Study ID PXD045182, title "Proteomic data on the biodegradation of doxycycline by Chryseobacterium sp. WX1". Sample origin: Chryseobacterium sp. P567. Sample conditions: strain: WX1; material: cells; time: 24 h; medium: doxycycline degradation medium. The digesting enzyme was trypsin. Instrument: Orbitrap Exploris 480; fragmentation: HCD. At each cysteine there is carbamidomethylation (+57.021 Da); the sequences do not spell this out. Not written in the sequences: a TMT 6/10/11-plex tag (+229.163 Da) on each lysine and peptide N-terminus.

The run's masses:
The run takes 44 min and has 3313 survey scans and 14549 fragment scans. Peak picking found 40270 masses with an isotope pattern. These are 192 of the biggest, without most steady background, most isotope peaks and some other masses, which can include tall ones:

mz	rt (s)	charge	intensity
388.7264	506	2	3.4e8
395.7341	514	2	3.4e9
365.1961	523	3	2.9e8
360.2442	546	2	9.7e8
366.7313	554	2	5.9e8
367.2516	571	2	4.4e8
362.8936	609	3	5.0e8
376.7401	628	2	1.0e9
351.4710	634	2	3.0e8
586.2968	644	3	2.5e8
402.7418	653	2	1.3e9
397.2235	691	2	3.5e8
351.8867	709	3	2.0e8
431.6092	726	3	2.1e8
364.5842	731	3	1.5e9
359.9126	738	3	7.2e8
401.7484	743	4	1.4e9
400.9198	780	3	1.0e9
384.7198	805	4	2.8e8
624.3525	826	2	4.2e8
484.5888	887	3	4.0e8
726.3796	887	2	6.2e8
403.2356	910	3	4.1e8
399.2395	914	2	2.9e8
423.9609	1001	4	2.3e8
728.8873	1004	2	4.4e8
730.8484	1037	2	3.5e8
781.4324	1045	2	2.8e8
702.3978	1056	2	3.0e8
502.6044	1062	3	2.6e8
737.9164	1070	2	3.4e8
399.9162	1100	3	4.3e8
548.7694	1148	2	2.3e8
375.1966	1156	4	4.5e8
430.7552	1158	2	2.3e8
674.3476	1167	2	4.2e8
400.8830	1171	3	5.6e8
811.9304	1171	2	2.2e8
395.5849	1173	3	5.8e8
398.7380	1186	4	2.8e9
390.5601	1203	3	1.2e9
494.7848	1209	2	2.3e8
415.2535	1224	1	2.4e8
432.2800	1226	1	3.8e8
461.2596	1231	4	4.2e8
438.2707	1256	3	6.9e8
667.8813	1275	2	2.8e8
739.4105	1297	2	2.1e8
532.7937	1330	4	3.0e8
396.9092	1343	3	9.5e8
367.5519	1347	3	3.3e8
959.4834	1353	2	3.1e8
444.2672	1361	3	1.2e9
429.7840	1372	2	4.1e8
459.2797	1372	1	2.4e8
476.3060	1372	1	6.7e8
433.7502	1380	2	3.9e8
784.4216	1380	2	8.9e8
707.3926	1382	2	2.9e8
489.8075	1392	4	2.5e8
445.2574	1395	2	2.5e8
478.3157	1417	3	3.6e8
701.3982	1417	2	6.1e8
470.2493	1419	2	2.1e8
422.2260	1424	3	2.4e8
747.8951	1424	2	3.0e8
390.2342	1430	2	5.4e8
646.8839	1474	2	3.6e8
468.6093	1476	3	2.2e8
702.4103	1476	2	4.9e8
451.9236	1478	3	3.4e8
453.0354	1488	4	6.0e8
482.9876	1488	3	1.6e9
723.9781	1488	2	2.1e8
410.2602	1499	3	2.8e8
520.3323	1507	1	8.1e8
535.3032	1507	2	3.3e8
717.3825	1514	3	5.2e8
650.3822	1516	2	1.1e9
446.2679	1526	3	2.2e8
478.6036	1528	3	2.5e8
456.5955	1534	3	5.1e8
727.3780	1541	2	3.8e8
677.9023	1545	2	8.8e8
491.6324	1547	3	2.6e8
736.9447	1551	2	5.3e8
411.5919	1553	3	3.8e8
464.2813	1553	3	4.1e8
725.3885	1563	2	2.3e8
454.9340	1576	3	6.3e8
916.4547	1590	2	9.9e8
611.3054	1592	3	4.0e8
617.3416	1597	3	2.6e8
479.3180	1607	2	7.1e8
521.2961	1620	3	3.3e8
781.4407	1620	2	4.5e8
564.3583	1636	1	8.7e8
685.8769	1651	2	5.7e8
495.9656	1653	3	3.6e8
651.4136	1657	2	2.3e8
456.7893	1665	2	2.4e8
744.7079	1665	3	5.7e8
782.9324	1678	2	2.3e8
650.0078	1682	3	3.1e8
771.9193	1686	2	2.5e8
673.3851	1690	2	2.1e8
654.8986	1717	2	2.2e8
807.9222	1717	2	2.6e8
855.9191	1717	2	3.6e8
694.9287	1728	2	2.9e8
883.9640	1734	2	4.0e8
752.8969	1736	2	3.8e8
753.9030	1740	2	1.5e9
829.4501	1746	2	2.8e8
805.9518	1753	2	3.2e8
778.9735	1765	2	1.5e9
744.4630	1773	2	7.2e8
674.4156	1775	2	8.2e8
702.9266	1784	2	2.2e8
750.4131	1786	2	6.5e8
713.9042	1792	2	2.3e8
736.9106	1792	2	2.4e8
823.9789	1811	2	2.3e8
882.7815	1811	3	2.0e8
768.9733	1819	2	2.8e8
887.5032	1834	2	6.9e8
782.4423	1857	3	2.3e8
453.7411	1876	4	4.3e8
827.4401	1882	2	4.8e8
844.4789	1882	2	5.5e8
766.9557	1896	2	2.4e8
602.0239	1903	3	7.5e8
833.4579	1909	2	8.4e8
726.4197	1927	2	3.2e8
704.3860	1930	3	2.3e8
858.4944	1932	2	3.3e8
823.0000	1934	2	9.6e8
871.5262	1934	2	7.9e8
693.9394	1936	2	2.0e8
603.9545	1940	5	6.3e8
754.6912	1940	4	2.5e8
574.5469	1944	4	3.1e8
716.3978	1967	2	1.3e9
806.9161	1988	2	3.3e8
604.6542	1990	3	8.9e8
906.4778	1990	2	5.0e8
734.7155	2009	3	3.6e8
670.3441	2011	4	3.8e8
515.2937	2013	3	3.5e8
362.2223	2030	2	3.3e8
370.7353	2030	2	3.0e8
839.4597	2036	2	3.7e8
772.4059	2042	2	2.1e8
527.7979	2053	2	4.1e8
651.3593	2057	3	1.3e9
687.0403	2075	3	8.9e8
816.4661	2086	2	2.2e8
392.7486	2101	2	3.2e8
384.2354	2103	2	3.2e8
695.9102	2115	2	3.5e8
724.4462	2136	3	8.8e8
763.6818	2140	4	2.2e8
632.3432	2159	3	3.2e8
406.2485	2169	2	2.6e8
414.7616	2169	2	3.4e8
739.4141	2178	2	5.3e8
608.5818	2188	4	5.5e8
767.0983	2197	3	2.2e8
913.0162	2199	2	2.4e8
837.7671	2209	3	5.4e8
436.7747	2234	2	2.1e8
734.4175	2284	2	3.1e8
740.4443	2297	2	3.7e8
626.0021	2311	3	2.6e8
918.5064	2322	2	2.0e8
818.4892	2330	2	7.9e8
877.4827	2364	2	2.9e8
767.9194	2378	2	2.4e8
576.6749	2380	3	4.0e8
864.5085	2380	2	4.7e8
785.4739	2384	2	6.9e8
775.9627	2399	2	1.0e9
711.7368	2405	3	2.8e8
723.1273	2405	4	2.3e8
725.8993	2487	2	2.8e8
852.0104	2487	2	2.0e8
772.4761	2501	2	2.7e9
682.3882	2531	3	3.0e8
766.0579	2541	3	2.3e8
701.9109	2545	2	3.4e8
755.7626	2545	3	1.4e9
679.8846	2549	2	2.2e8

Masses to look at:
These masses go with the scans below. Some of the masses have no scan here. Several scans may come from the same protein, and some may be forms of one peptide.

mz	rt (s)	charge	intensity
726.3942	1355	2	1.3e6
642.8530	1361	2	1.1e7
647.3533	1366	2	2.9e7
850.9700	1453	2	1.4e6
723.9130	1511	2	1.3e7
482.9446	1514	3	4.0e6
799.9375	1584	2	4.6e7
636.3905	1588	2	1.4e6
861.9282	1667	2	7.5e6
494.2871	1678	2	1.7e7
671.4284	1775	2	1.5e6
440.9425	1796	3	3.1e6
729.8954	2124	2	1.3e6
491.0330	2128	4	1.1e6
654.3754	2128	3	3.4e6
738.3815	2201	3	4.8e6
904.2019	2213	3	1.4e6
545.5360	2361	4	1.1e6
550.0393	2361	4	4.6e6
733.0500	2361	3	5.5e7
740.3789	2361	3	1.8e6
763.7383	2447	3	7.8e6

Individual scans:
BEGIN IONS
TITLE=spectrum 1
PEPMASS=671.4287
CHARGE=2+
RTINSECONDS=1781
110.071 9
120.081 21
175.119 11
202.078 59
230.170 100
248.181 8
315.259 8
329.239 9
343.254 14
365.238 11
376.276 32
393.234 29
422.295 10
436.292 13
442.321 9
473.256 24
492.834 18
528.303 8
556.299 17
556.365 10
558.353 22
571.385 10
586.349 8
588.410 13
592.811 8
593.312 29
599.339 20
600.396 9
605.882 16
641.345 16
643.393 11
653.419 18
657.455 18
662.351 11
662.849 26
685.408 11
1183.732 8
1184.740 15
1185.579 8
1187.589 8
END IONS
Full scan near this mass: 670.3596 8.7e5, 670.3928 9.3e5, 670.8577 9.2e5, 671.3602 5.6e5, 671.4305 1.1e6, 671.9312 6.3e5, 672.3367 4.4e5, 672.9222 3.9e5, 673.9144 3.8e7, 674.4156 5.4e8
Leading candidate: LVNEPALK
Est. probability: 0.60
Competing matches: none in contention
Protein: Endonuclease (EU348_17625, A0A411DRA8, Chryseobacterium indologenes), if the peptide is right
Peak assignments: 230.170 intact tag; 376.276 y1; 657.455 y4; 343.254 b1; 685.408 b4; 556.365 b3; 442.321 b2; 315.259 a1

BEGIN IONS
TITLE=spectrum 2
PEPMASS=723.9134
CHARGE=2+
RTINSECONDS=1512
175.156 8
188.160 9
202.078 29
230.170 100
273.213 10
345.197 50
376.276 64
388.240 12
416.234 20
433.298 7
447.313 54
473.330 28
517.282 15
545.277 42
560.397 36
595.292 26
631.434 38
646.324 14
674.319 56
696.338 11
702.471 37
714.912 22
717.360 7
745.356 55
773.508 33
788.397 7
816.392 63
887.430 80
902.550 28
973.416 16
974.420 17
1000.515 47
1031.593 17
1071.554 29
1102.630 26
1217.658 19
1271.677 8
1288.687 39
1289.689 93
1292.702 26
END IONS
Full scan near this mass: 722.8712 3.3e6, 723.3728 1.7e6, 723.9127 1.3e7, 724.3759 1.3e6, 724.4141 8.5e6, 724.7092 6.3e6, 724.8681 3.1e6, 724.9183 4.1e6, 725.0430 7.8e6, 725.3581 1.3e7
Leading candidate: DAEEAAALAK
Est. probability: 0.99
Competing matches: none in contention
Protein: Phenylacetic acid degradation bifunctional protein PaaZ (paaZ, A0A411DSJ9, Chryseobacterium indologenes)
Peak assignments: 230.170 intact tag; 887.430 b7; 376.276 y1; 816.392 b6; 674.319 b4; 745.356 b5; 447.313 y2; 345.197 b1; 1000.515 b8; 545.277 b3; 631.434 y4; 702.471 y5; 560.397 y3; 773.508 y6; 1071.554 b9; 902.550 y7; 1102.630 y9; 714.912 precursor-H2O²⁺; 416.234 b2; 1031.593 y8; 517.282 a3; 646.324 a4; 388.240 a2; 788.397 a6; 717.360 a5

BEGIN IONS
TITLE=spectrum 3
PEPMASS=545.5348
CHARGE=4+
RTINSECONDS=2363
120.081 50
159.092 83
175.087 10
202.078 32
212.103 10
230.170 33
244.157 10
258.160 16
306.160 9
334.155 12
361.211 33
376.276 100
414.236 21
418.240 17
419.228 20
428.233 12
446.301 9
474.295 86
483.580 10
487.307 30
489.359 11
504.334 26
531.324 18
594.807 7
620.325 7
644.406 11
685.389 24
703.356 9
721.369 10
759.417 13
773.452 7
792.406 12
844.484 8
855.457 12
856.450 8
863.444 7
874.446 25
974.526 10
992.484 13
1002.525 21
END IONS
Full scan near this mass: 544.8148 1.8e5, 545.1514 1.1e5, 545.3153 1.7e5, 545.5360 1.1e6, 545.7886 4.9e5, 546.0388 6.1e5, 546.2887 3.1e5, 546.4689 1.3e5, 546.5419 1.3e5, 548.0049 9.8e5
Leading candidate: MLPNTSFWVDGDT[-18.0106]QK
Est. probability: 0.55
Competing matches: MLPNTSFWVDGD[-18.0106]TQK (prob. 0.20); MLPNT[-18.0106]SFWVDGDTQK (prob. 0.10); MLPNTS[-18.0106]FWVDGDTQK (prob. 0.05)
These differ only in where the modification sits.
Protein: Phenylacetic acid degradation bifunctional protein PaaZ (paaZ, A0A411DSJ9, Chryseobacterium indologenes)
Peak assignments under the best match: 376.276 y1; 474.295 b2; 159.092 imm(W); 120.081 imm(F); 361.211 b1; 230.170 intact tag; 487.307 y2-NH3; 504.334 y2; 874.446 y6; 685.389 b4; 1002.525 b7-H2O; 759.417 y5; 334.155 internal-FW; 855.457 b6-H2O; 244.157 y2-NH3²⁺; 212.103 internal-PN; 306.160 internal-FW-CO; 446.301 a2; 856.450 b6-NH3

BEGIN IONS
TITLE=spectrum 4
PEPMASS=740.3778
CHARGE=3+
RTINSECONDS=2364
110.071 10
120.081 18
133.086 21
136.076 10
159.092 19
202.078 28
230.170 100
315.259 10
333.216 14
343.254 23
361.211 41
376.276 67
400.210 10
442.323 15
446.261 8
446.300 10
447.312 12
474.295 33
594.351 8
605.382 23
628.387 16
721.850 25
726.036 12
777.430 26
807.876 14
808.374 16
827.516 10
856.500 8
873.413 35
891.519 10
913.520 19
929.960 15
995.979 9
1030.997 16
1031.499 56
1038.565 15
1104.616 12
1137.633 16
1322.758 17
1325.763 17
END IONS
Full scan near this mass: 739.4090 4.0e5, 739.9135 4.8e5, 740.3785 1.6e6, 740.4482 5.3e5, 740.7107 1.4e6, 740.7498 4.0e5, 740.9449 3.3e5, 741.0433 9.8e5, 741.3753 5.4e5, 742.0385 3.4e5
Leading candidate: MLPNTSFWVDGDTQK and a sodium ion in place of a proton (+21.982 Da), position not fixed by the fragments
Est. probability: 0.40
Competing matches: none in contention
Protein: Phenylacetic acid degradation bifunctional protein PaaZ (paaZ, A0A411DSJ9, Chryseobacterium indologenes), if the peptide is right
Peak assignments: 230.170 intact tag; 376.276 y1; 361.211 b1; 873.413 y13²⁺; 474.295 b2; 605.382 y3; 159.092 imm(W); 120.081 imm(F); 929.960 y14²⁺; 333.216 a1; 400.210 y5²⁺; 446.300 a2

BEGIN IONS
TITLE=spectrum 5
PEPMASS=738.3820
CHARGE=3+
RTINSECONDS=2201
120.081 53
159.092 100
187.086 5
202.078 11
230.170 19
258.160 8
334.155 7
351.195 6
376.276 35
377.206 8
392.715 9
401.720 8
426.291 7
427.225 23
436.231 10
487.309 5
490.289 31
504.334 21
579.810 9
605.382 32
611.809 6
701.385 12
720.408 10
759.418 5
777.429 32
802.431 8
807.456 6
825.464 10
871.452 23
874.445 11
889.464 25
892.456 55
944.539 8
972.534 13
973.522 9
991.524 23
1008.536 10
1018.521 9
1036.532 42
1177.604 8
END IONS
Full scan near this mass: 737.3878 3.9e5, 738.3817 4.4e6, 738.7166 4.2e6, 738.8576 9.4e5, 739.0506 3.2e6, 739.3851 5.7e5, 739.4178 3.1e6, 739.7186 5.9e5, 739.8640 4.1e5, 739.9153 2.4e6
Leading candidate: M[+15.9949]LPNTSFWVDGDTQK
Est. probability: 0.99
Competing matches: none in contention
Protein: Phenylacetic acid degradation bifunctional protein PaaZ (paaZ, A0A411DSJ9, Chryseobacterium indologenes)
Peak assignments: 159.092 imm(W); 892.456 y6; 120.081 imm(F); 1036.532 b7; 376.276 y1; 777.429 y5; 605.382 y3; 490.289 b2; 889.464 b6; 871.452 b6-H2O; 991.524 y7; 504.334 y2; 230.170 intact tag; 972.534 b7-CH4SO; 701.385 b4; 874.445 y6-H2O; 1008.536 a7; 720.408 y4; 825.464 b6-CH4SO; 1018.521 b7-H2O; 973.522 y7-H2O; 802.431 b5; 377.206 b1; 1177.604 y8; 334.155 internal-FW; 426.291 b2-CH4SO; 487.309 y2-NH3; 759.418 y5-H2O

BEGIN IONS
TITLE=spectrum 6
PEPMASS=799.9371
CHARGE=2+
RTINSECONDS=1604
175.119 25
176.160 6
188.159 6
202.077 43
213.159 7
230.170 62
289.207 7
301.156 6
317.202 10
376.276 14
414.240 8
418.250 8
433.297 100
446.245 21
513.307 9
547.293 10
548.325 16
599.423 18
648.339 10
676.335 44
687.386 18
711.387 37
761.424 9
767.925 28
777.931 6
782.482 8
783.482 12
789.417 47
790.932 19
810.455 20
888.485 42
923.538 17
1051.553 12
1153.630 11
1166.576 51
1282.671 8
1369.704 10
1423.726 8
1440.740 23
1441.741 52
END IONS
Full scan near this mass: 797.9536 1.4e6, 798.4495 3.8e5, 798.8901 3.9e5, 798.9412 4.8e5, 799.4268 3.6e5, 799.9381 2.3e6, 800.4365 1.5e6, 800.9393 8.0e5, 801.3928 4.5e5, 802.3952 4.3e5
Leading candidate: SETELVYDGK
Est. probability: 0.99
Competing matches: none in contention
Protein: Phenylacetic acid degradation bifunctional protein PaaZ (paaZ, A0A411DSJ9, Chryseobacterium indologenes)
Peak assignments: 433.297 y2; 230.170 intact tag; 1166.576 b8; 789.417 b5; 676.335 b4; 888.485 b6; 711.387 y4; 446.245 b2; 810.455 y5; 790.932 precursor-H2O²⁺; 923.538 y6; 548.325 y3; 376.276 y1; 1051.553 b7; 1153.630 y8; 547.293 b3; 317.202 b1; 648.339 a4; 761.424 a5; 1282.671 y9; 418.250 a2; 213.159 internal-LV; 289.207 a1

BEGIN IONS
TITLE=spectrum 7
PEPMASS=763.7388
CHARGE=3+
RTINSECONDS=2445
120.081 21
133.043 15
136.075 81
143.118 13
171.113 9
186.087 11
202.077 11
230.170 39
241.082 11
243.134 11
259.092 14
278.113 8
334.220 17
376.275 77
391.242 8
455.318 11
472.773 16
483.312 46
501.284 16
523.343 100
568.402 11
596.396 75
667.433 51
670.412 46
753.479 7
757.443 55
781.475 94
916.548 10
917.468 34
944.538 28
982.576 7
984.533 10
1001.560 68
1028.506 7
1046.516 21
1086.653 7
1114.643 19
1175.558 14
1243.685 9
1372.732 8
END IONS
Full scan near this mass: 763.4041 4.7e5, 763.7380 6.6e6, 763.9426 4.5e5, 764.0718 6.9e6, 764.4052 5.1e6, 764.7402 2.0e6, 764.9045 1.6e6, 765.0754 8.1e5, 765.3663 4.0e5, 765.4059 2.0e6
Leading candidate: GPVIANYGLEECSFFK
Est. probability: 0.99
Competing matches: none in contention
Protein: a variant or close relative of Phenylacetic acid degradation bifunctional protein PaaZ (paaZ, A0A411DSJ9, Chryseobacterium indologenes)
Peak assignments: 523.343 y2; 781.475 b6; 136.075 imm(Y); 376.275 y1; 596.396 b4; 1001.560 b8; 757.443 y4; 667.433 b5; 670.412 y3; 483.312 b3; 230.170 intact tag; 917.468 y5; 944.538 b7; 120.081 imm(F); 1046.516 y6; 1114.643 b9; 133.043 imm(C(cam)); 1175.558 y7; 259.092 internal-EE; 143.118 internal-GL-CO; 568.402 a4; 241.082 internal-EE-H2O; 455.318 a3; 186.087 internal-AN; 243.134 internal-LE; 984.533 b8-NH3; 916.548 a7; 171.113 internal-GL; 1243.685 b10; 1372.732 b11; 278.113 internal-NY; 1028.506 y6-H2O; 753.479 a6; 1086.653 a9

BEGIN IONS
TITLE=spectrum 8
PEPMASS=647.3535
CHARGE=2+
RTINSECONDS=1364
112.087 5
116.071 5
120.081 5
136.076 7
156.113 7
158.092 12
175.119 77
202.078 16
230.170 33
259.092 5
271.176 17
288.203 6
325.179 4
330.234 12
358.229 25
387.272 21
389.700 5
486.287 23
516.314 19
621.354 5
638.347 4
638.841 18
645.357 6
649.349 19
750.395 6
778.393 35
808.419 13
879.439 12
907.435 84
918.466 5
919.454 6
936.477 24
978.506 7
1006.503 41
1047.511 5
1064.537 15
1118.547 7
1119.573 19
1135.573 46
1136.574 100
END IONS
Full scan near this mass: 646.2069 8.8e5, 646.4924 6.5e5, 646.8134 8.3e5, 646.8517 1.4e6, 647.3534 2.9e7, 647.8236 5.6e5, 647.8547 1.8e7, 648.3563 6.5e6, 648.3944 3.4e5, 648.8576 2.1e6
Leading candidate: QQYEEVLR
Est. probability: 0.99
Competing matches: none in contention
Protein: Phenylacetic acid degradation bifunctional protein PaaZ (paaZ, A0A411DSJ9, Chryseobacterium indologenes)
Peak assignments: 907.435 b5; 175.119 y1; 1006.503 b6; 778.393 b4; 230.170 intact tag; 358.229 b1; 936.477 y7; 486.287 b2; 387.272 y3; 516.314 y4; 649.349 b3; 638.841 precursor-NH3²⁺; 271.176 y2-NH3; 808.419 y6; 330.234 a1; 158.092 y1-NH3; 879.439 a5; 136.076 imm(Y); 978.506 a6; 750.395 a4; 645.357 y5; 919.454 y7-NH3; 288.203 y2; 918.466 y7-H2O; 112.087 imm(R-NH3); 621.354 a3; 259.092 internal-EE; 638.347 precursor-H2O²⁺

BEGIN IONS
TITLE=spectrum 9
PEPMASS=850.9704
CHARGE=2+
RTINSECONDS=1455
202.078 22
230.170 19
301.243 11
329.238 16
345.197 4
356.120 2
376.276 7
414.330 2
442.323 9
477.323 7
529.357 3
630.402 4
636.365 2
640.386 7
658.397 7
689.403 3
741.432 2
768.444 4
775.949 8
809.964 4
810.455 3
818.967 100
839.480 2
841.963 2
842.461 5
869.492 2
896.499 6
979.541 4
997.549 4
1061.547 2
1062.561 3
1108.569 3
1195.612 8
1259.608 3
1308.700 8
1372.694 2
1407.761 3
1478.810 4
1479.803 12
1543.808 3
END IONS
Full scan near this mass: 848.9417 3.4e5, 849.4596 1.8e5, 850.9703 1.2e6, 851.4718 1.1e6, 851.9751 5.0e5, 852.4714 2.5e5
Leading candidate: VISEM[+15.9949]GAQYTK
Est. probability: 0.99
Competing matches: none in contention
Protein: Endonuclease (EU348_17625, A0A411DRA8, Chryseobacterium indologenes)
Peak assignments: 818.967 precursor-CH4SO²⁺; 230.170 intact tag; 329.238 b1; 301.243 a1; 442.323 b2; 1195.612 y9-CH4SO; 1308.700 y10-CH4SO; 640.386 y3; 376.276 y1; 477.323 y2; 658.397 b4; 896.499 y6; 842.461 precursor-NH3²⁺; 630.402 a4; 979.541 y7-CH4SO; 997.549 b8-CH4SO; 768.444 y4; 529.357 b3; 1259.608 y9; 741.432 b5-CH4SO; 869.492 b7-CH4SO; 1372.694 y10; 414.330 a2; 841.963 precursor-H2O²⁺; 839.480 y5; 1061.547 b8

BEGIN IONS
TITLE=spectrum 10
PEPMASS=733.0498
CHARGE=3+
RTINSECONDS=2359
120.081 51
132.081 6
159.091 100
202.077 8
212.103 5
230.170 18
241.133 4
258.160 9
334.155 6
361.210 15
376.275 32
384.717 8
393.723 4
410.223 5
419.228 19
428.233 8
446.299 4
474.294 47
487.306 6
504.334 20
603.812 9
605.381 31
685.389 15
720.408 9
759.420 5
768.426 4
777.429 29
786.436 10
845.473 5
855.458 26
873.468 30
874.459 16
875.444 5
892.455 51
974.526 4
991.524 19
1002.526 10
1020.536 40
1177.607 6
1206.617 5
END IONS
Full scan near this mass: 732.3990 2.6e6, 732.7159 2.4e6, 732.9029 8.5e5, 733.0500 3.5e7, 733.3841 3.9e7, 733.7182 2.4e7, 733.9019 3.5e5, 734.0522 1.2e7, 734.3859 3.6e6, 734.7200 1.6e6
Against scan 5, this peptide measures about 16.00 Da lighter. Shared peaks include that scan's y1, y2, y3, y4, y5, y6, y7 and y8. Shifted by that mass: that scan's b1 to 361.210, b2 to 474.294, b4 to 685.389, b5 to 786.436, b6 to 873.468.
Leading candidate: MLPNTSFWVDGDTQK
Est. probability: 0.99
Competing matches: none in contention
Protein: Phenylacetic acid degradation bifunctional protein PaaZ (paaZ, A0A411DSJ9, Chryseobacterium indologenes)
Peak assignments: 159.091 imm(W); 120.081 imm(F); 892.455 y6; 474.294 b2; 1020.536 b7; 376.275 y1; 605.381 y3; 873.468 b6; 777.429 y5; 855.458 b6-H2O; 504.334 y2; 991.524 y7; 230.170 intact tag; 361.210 b1; 685.389 b4; 786.436 b5; 1002.526 b7-H2O; 720.408 y4; 1177.607 y8; 334.155 internal-FW; 487.306 y2-NH3; 1206.617 b8; 845.473 a6; 759.420 y5-H2O; 212.103 internal-PN; 446.299 a2; 768.426 b5-H2O

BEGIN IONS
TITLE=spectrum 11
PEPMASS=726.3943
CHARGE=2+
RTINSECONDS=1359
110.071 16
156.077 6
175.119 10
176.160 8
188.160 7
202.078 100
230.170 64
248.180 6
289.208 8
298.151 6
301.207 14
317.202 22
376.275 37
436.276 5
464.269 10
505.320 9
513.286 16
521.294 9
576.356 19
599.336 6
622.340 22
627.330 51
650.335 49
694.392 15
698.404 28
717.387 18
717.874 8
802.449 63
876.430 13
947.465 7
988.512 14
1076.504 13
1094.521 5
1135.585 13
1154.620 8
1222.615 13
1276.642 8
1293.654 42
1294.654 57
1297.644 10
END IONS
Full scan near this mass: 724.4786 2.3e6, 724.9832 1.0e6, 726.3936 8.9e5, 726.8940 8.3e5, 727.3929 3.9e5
Leading candidate: SFGEPEAEK
Est. probability: 0.99
Competing matches: none in contention
Protein: Phenylacetic acid degradation bifunctional protein PaaZ (paaZ, A0A411DSJ9, Chryseobacterium indologenes)
Peak assignments: 230.170 intact tag; 802.449 y5; 650.335 b4; 376.275 y1; 317.202 b1; 622.340 a4; 576.356 y3; 717.387 precursor-H2O²⁺; 988.512 y7; 1135.585 y8; 1076.504 b8; 876.430 b6; 464.269 b2; 521.294 b3; 505.320 y2; 717.874 precursor-NH3²⁺; 289.208 a1; 947.465 b7; 436.276 a2

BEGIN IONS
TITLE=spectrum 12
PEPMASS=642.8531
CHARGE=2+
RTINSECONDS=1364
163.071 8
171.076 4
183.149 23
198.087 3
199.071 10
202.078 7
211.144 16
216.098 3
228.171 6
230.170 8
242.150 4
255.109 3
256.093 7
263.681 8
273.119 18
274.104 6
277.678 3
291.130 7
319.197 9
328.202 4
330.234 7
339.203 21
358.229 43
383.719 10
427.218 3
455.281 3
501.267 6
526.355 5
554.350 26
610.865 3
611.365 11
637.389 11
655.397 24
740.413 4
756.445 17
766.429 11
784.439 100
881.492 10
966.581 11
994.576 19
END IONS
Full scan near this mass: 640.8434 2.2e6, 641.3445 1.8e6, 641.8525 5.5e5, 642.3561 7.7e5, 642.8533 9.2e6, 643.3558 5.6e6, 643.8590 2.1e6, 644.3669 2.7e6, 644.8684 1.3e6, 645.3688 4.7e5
Leading candidate: QPVTEPLQSG
Est. probability: 0.99
Competing matches: none in contention
Protein: ATP synthase subunit alpha (atpA, A0A411DI82, Chryseobacterium indologenes)
Peak assignments: 784.439 b5; 358.229 b1; 554.350 b3; 655.397 b4; 183.149 internal-PL-CO; 339.203 internal-PLQ; 994.576 b7; 273.119 y3-H2O; 756.445 a5; 211.144 internal-PL; 637.389 b4-H2O; 766.429 b5-H2O; 966.581 a7; 881.492 b6; 230.170 intact tag; 163.071 y2; 291.130 y3; 330.234 a1; 501.267 y5; 274.104 y3-NH3; 526.355 a3; 242.150 internal-LQ; 216.098 internal-QS; 198.087 internal-QS-H2O; 455.281 b2; 427.218 internal-PVTE

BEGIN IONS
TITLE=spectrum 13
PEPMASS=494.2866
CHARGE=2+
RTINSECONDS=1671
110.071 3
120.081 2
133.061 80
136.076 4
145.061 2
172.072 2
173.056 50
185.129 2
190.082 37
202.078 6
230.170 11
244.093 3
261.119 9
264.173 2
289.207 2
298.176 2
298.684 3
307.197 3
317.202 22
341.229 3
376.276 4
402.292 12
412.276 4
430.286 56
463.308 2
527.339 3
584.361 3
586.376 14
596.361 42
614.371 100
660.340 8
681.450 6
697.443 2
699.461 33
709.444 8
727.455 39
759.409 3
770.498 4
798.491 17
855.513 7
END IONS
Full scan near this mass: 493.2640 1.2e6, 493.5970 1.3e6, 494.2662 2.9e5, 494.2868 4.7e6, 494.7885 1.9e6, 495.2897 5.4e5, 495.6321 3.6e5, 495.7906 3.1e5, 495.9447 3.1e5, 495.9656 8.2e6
Leading candidate: SLPSIAGN
Est. probability: 0.99
Competing matches: none in contention
Protein: Phenylacetic acid degradation bifunctional protein PaaZ (paaZ, A0A411DSJ9, Chryseobacterium indologenes)
Peak assignments: 614.371 b4; 133.061 y1; 430.286 b2; 173.056 y2-NH3; 596.361 b4-H2O; 727.455 b5; 190.082 y2; 699.461 a5; 317.202 b1; 798.491 b6; 586.376 a4; 402.292 a2; 230.170 intact tag; 261.119 y3; 709.444 b5-H2O; 855.513 b7; 412.276 b2-H2O; 770.498 a6; 244.093 y3-NH3; 527.339 b3; 172.072 y2-H2O; 289.207 a1; 185.129 internal-IA; 298.176 internal-LPS

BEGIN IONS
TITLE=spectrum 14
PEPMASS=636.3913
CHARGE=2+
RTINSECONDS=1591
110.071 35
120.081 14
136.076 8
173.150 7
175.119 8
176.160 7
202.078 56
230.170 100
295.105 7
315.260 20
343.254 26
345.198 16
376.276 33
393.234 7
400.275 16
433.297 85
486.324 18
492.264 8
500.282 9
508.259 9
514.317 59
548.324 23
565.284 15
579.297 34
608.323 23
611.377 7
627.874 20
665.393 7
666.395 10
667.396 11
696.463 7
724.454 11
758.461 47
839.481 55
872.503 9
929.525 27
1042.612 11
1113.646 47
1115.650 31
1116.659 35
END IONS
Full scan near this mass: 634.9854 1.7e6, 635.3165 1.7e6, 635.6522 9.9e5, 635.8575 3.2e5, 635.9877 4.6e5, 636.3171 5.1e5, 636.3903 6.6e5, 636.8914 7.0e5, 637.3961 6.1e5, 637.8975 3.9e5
Leading candidate: LGNPIDGK
Est. probability: 0.99
Competing matches: none in contention
Protein: ATP synthase subunit alpha (atpA, A0A411DI82, Chryseobacterium indologenes)
Peak assignments: 230.170 intact tag; 433.297 y2; 514.317 b3; 839.481 b6; 758.461 y5; 376.276 y1; 929.525 y7; 343.254 b1; 548.324 y3; 315.260 a1; 627.874 precursor-NH3²⁺; 486.324 a3; 400.275 b2; 724.454 b5; 872.503 y6; 696.463 a5; 611.377 b4

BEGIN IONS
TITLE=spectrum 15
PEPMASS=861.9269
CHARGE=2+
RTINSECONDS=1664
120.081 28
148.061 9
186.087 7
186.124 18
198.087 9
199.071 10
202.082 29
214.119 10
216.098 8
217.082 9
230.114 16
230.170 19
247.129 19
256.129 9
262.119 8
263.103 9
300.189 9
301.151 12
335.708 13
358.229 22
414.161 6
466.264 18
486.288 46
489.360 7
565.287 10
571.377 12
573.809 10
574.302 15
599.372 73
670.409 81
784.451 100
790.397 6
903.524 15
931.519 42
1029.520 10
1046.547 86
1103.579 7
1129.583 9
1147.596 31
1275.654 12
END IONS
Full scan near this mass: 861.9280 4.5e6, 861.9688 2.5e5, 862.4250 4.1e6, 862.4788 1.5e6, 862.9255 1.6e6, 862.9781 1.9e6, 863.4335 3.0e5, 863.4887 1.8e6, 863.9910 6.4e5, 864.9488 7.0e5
Leading candidate: QQLANFDTQSNVE
Est. probability: 0.99
Competing matches: none in contention
Protein: ATP synthase subunit alpha (atpA, A0A411DI82, Chryseobacterium indologenes)
Peak assignments: 784.451 b5; 1046.547 b7; 670.409 b4; 599.372 b3; 486.288 b2; 931.519 b6; 1147.596 b8; 202.082 internal-SN; 120.081 imm(F); 358.229 b1; 247.129 y2; 230.170 intact tag; 186.124 internal-NV-CO; 230.114 internal-TQ; 903.524 a6; 1275.654 b9; 571.377 a3; 301.151 internal-SNV; 199.071 internal-DT-H2O; 1029.520 b7-NH3; 214.119 internal-NV; 1129.583 b8-H2O; 217.082 internal-DT; 263.103 internal-FD; 198.087 internal-QS-H2O; 148.061 y1; 262.119 internal-NF; 216.098 internal-QS; 186.087 internal-AN

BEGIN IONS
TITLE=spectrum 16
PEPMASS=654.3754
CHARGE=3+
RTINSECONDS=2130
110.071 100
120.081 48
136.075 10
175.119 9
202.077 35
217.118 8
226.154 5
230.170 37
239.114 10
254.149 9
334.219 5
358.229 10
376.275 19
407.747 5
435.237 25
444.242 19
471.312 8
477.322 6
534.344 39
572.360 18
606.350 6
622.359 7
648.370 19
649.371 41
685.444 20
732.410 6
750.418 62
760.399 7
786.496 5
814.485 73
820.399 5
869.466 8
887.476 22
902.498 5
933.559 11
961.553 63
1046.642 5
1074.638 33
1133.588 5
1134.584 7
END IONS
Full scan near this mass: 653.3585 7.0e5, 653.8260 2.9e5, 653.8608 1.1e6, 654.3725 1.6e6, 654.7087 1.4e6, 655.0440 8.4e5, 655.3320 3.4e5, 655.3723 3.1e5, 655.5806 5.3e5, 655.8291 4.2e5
Leading candidate: QLTLEFIHTDGTK
Est. probability: 0.99
Competing matches: none in contention
Protein: Aconitate hydratase A (EU348_13135, A0A411DNX2, Chryseobacterium indologenes)
Peak assignments: 110.071 imm(H); 814.485 b5; 961.553 b6; 750.418 y5; 120.081 imm(F); 649.371 y4; 534.344 y3; 230.170 intact tag; 1074.638 b7; 435.237 y6-H2O²⁺; 887.476 y6; 685.444 b4; 648.370 precursor-H2O³⁺; 444.242 y6²⁺; 376.275 y1; 572.360 b3; 933.559 a6; 358.229 b1; 239.114 internal-HT; 471.312 b2; 869.466 y6-H2O; 606.350 b8²⁺; 732.410 y5-H2O; 477.322 y2; 786.496 a5; 1046.642 a7

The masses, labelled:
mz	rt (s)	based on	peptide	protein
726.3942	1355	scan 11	SFGEPEAEK	paaZ
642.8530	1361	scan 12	QPVTEPLQSG	atpA
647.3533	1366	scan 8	QQYEEVLR	paaZ
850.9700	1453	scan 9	VISEM[+15.9949]GAQYTK	Endonuclease (A0A411DRA8)
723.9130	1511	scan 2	DAEEAAALAK	paaZ
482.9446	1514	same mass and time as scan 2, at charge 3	DAEEAAALAK	paaZ
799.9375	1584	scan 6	SETELVYDGK	paaZ
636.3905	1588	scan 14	LGNPIDGK	atpA
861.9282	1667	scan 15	QQLANFDTQSNVE	atpA
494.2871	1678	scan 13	SLPSIAGN	paaZ
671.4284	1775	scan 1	LVNEPALK (uncertain)	Endonuclease (A0A411DRA8), if the peptide is right
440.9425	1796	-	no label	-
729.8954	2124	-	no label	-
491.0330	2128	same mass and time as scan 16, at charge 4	QLTLEFIHTDGTK	Aconitate hydratase A (A0A411DNX2)
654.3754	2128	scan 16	QLTLEFIHTDGTK	Aconitate hydratase A (A0A411DNX2)
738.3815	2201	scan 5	M[+15.9949]LPNTSFWVDGDTQK	paaZ
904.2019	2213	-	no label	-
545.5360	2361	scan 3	MLPNTSFWVDGDT[-18.0106]QK (site uncertain)	paaZ
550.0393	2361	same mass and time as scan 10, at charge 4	MLPNTSFWVDGDTQK	paaZ
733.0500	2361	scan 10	MLPNTSFWVDGDTQK	paaZ
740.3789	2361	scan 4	MLPNTSFWVDGDTQK plus a sodium ion in place of a proton (+21.982 Da), site not determined (only a guess)	paaZ, if the peptide is right
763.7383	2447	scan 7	GPVIANYGLEECSFFK	a variant or close relative of paaZ

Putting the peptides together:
- Scans 2, 3, 5, 6, 7, 8, 10, 11 and 13: 7 peptides of Phenylacetic acid degradation bifunctional protein PaaZ (paaZ, A0A411DSJ9, Chryseobacterium indologenes) or of its close relatives. Scan 4 may belong here too.
- Scans 12, 14 and 15: 3 peptides of ATP synthase subunit alpha (atpA, A0A411DI82, Chryseobacterium indologenes). These scans cover residues 15-27, 112-119 and 142-151 of its 525 residues.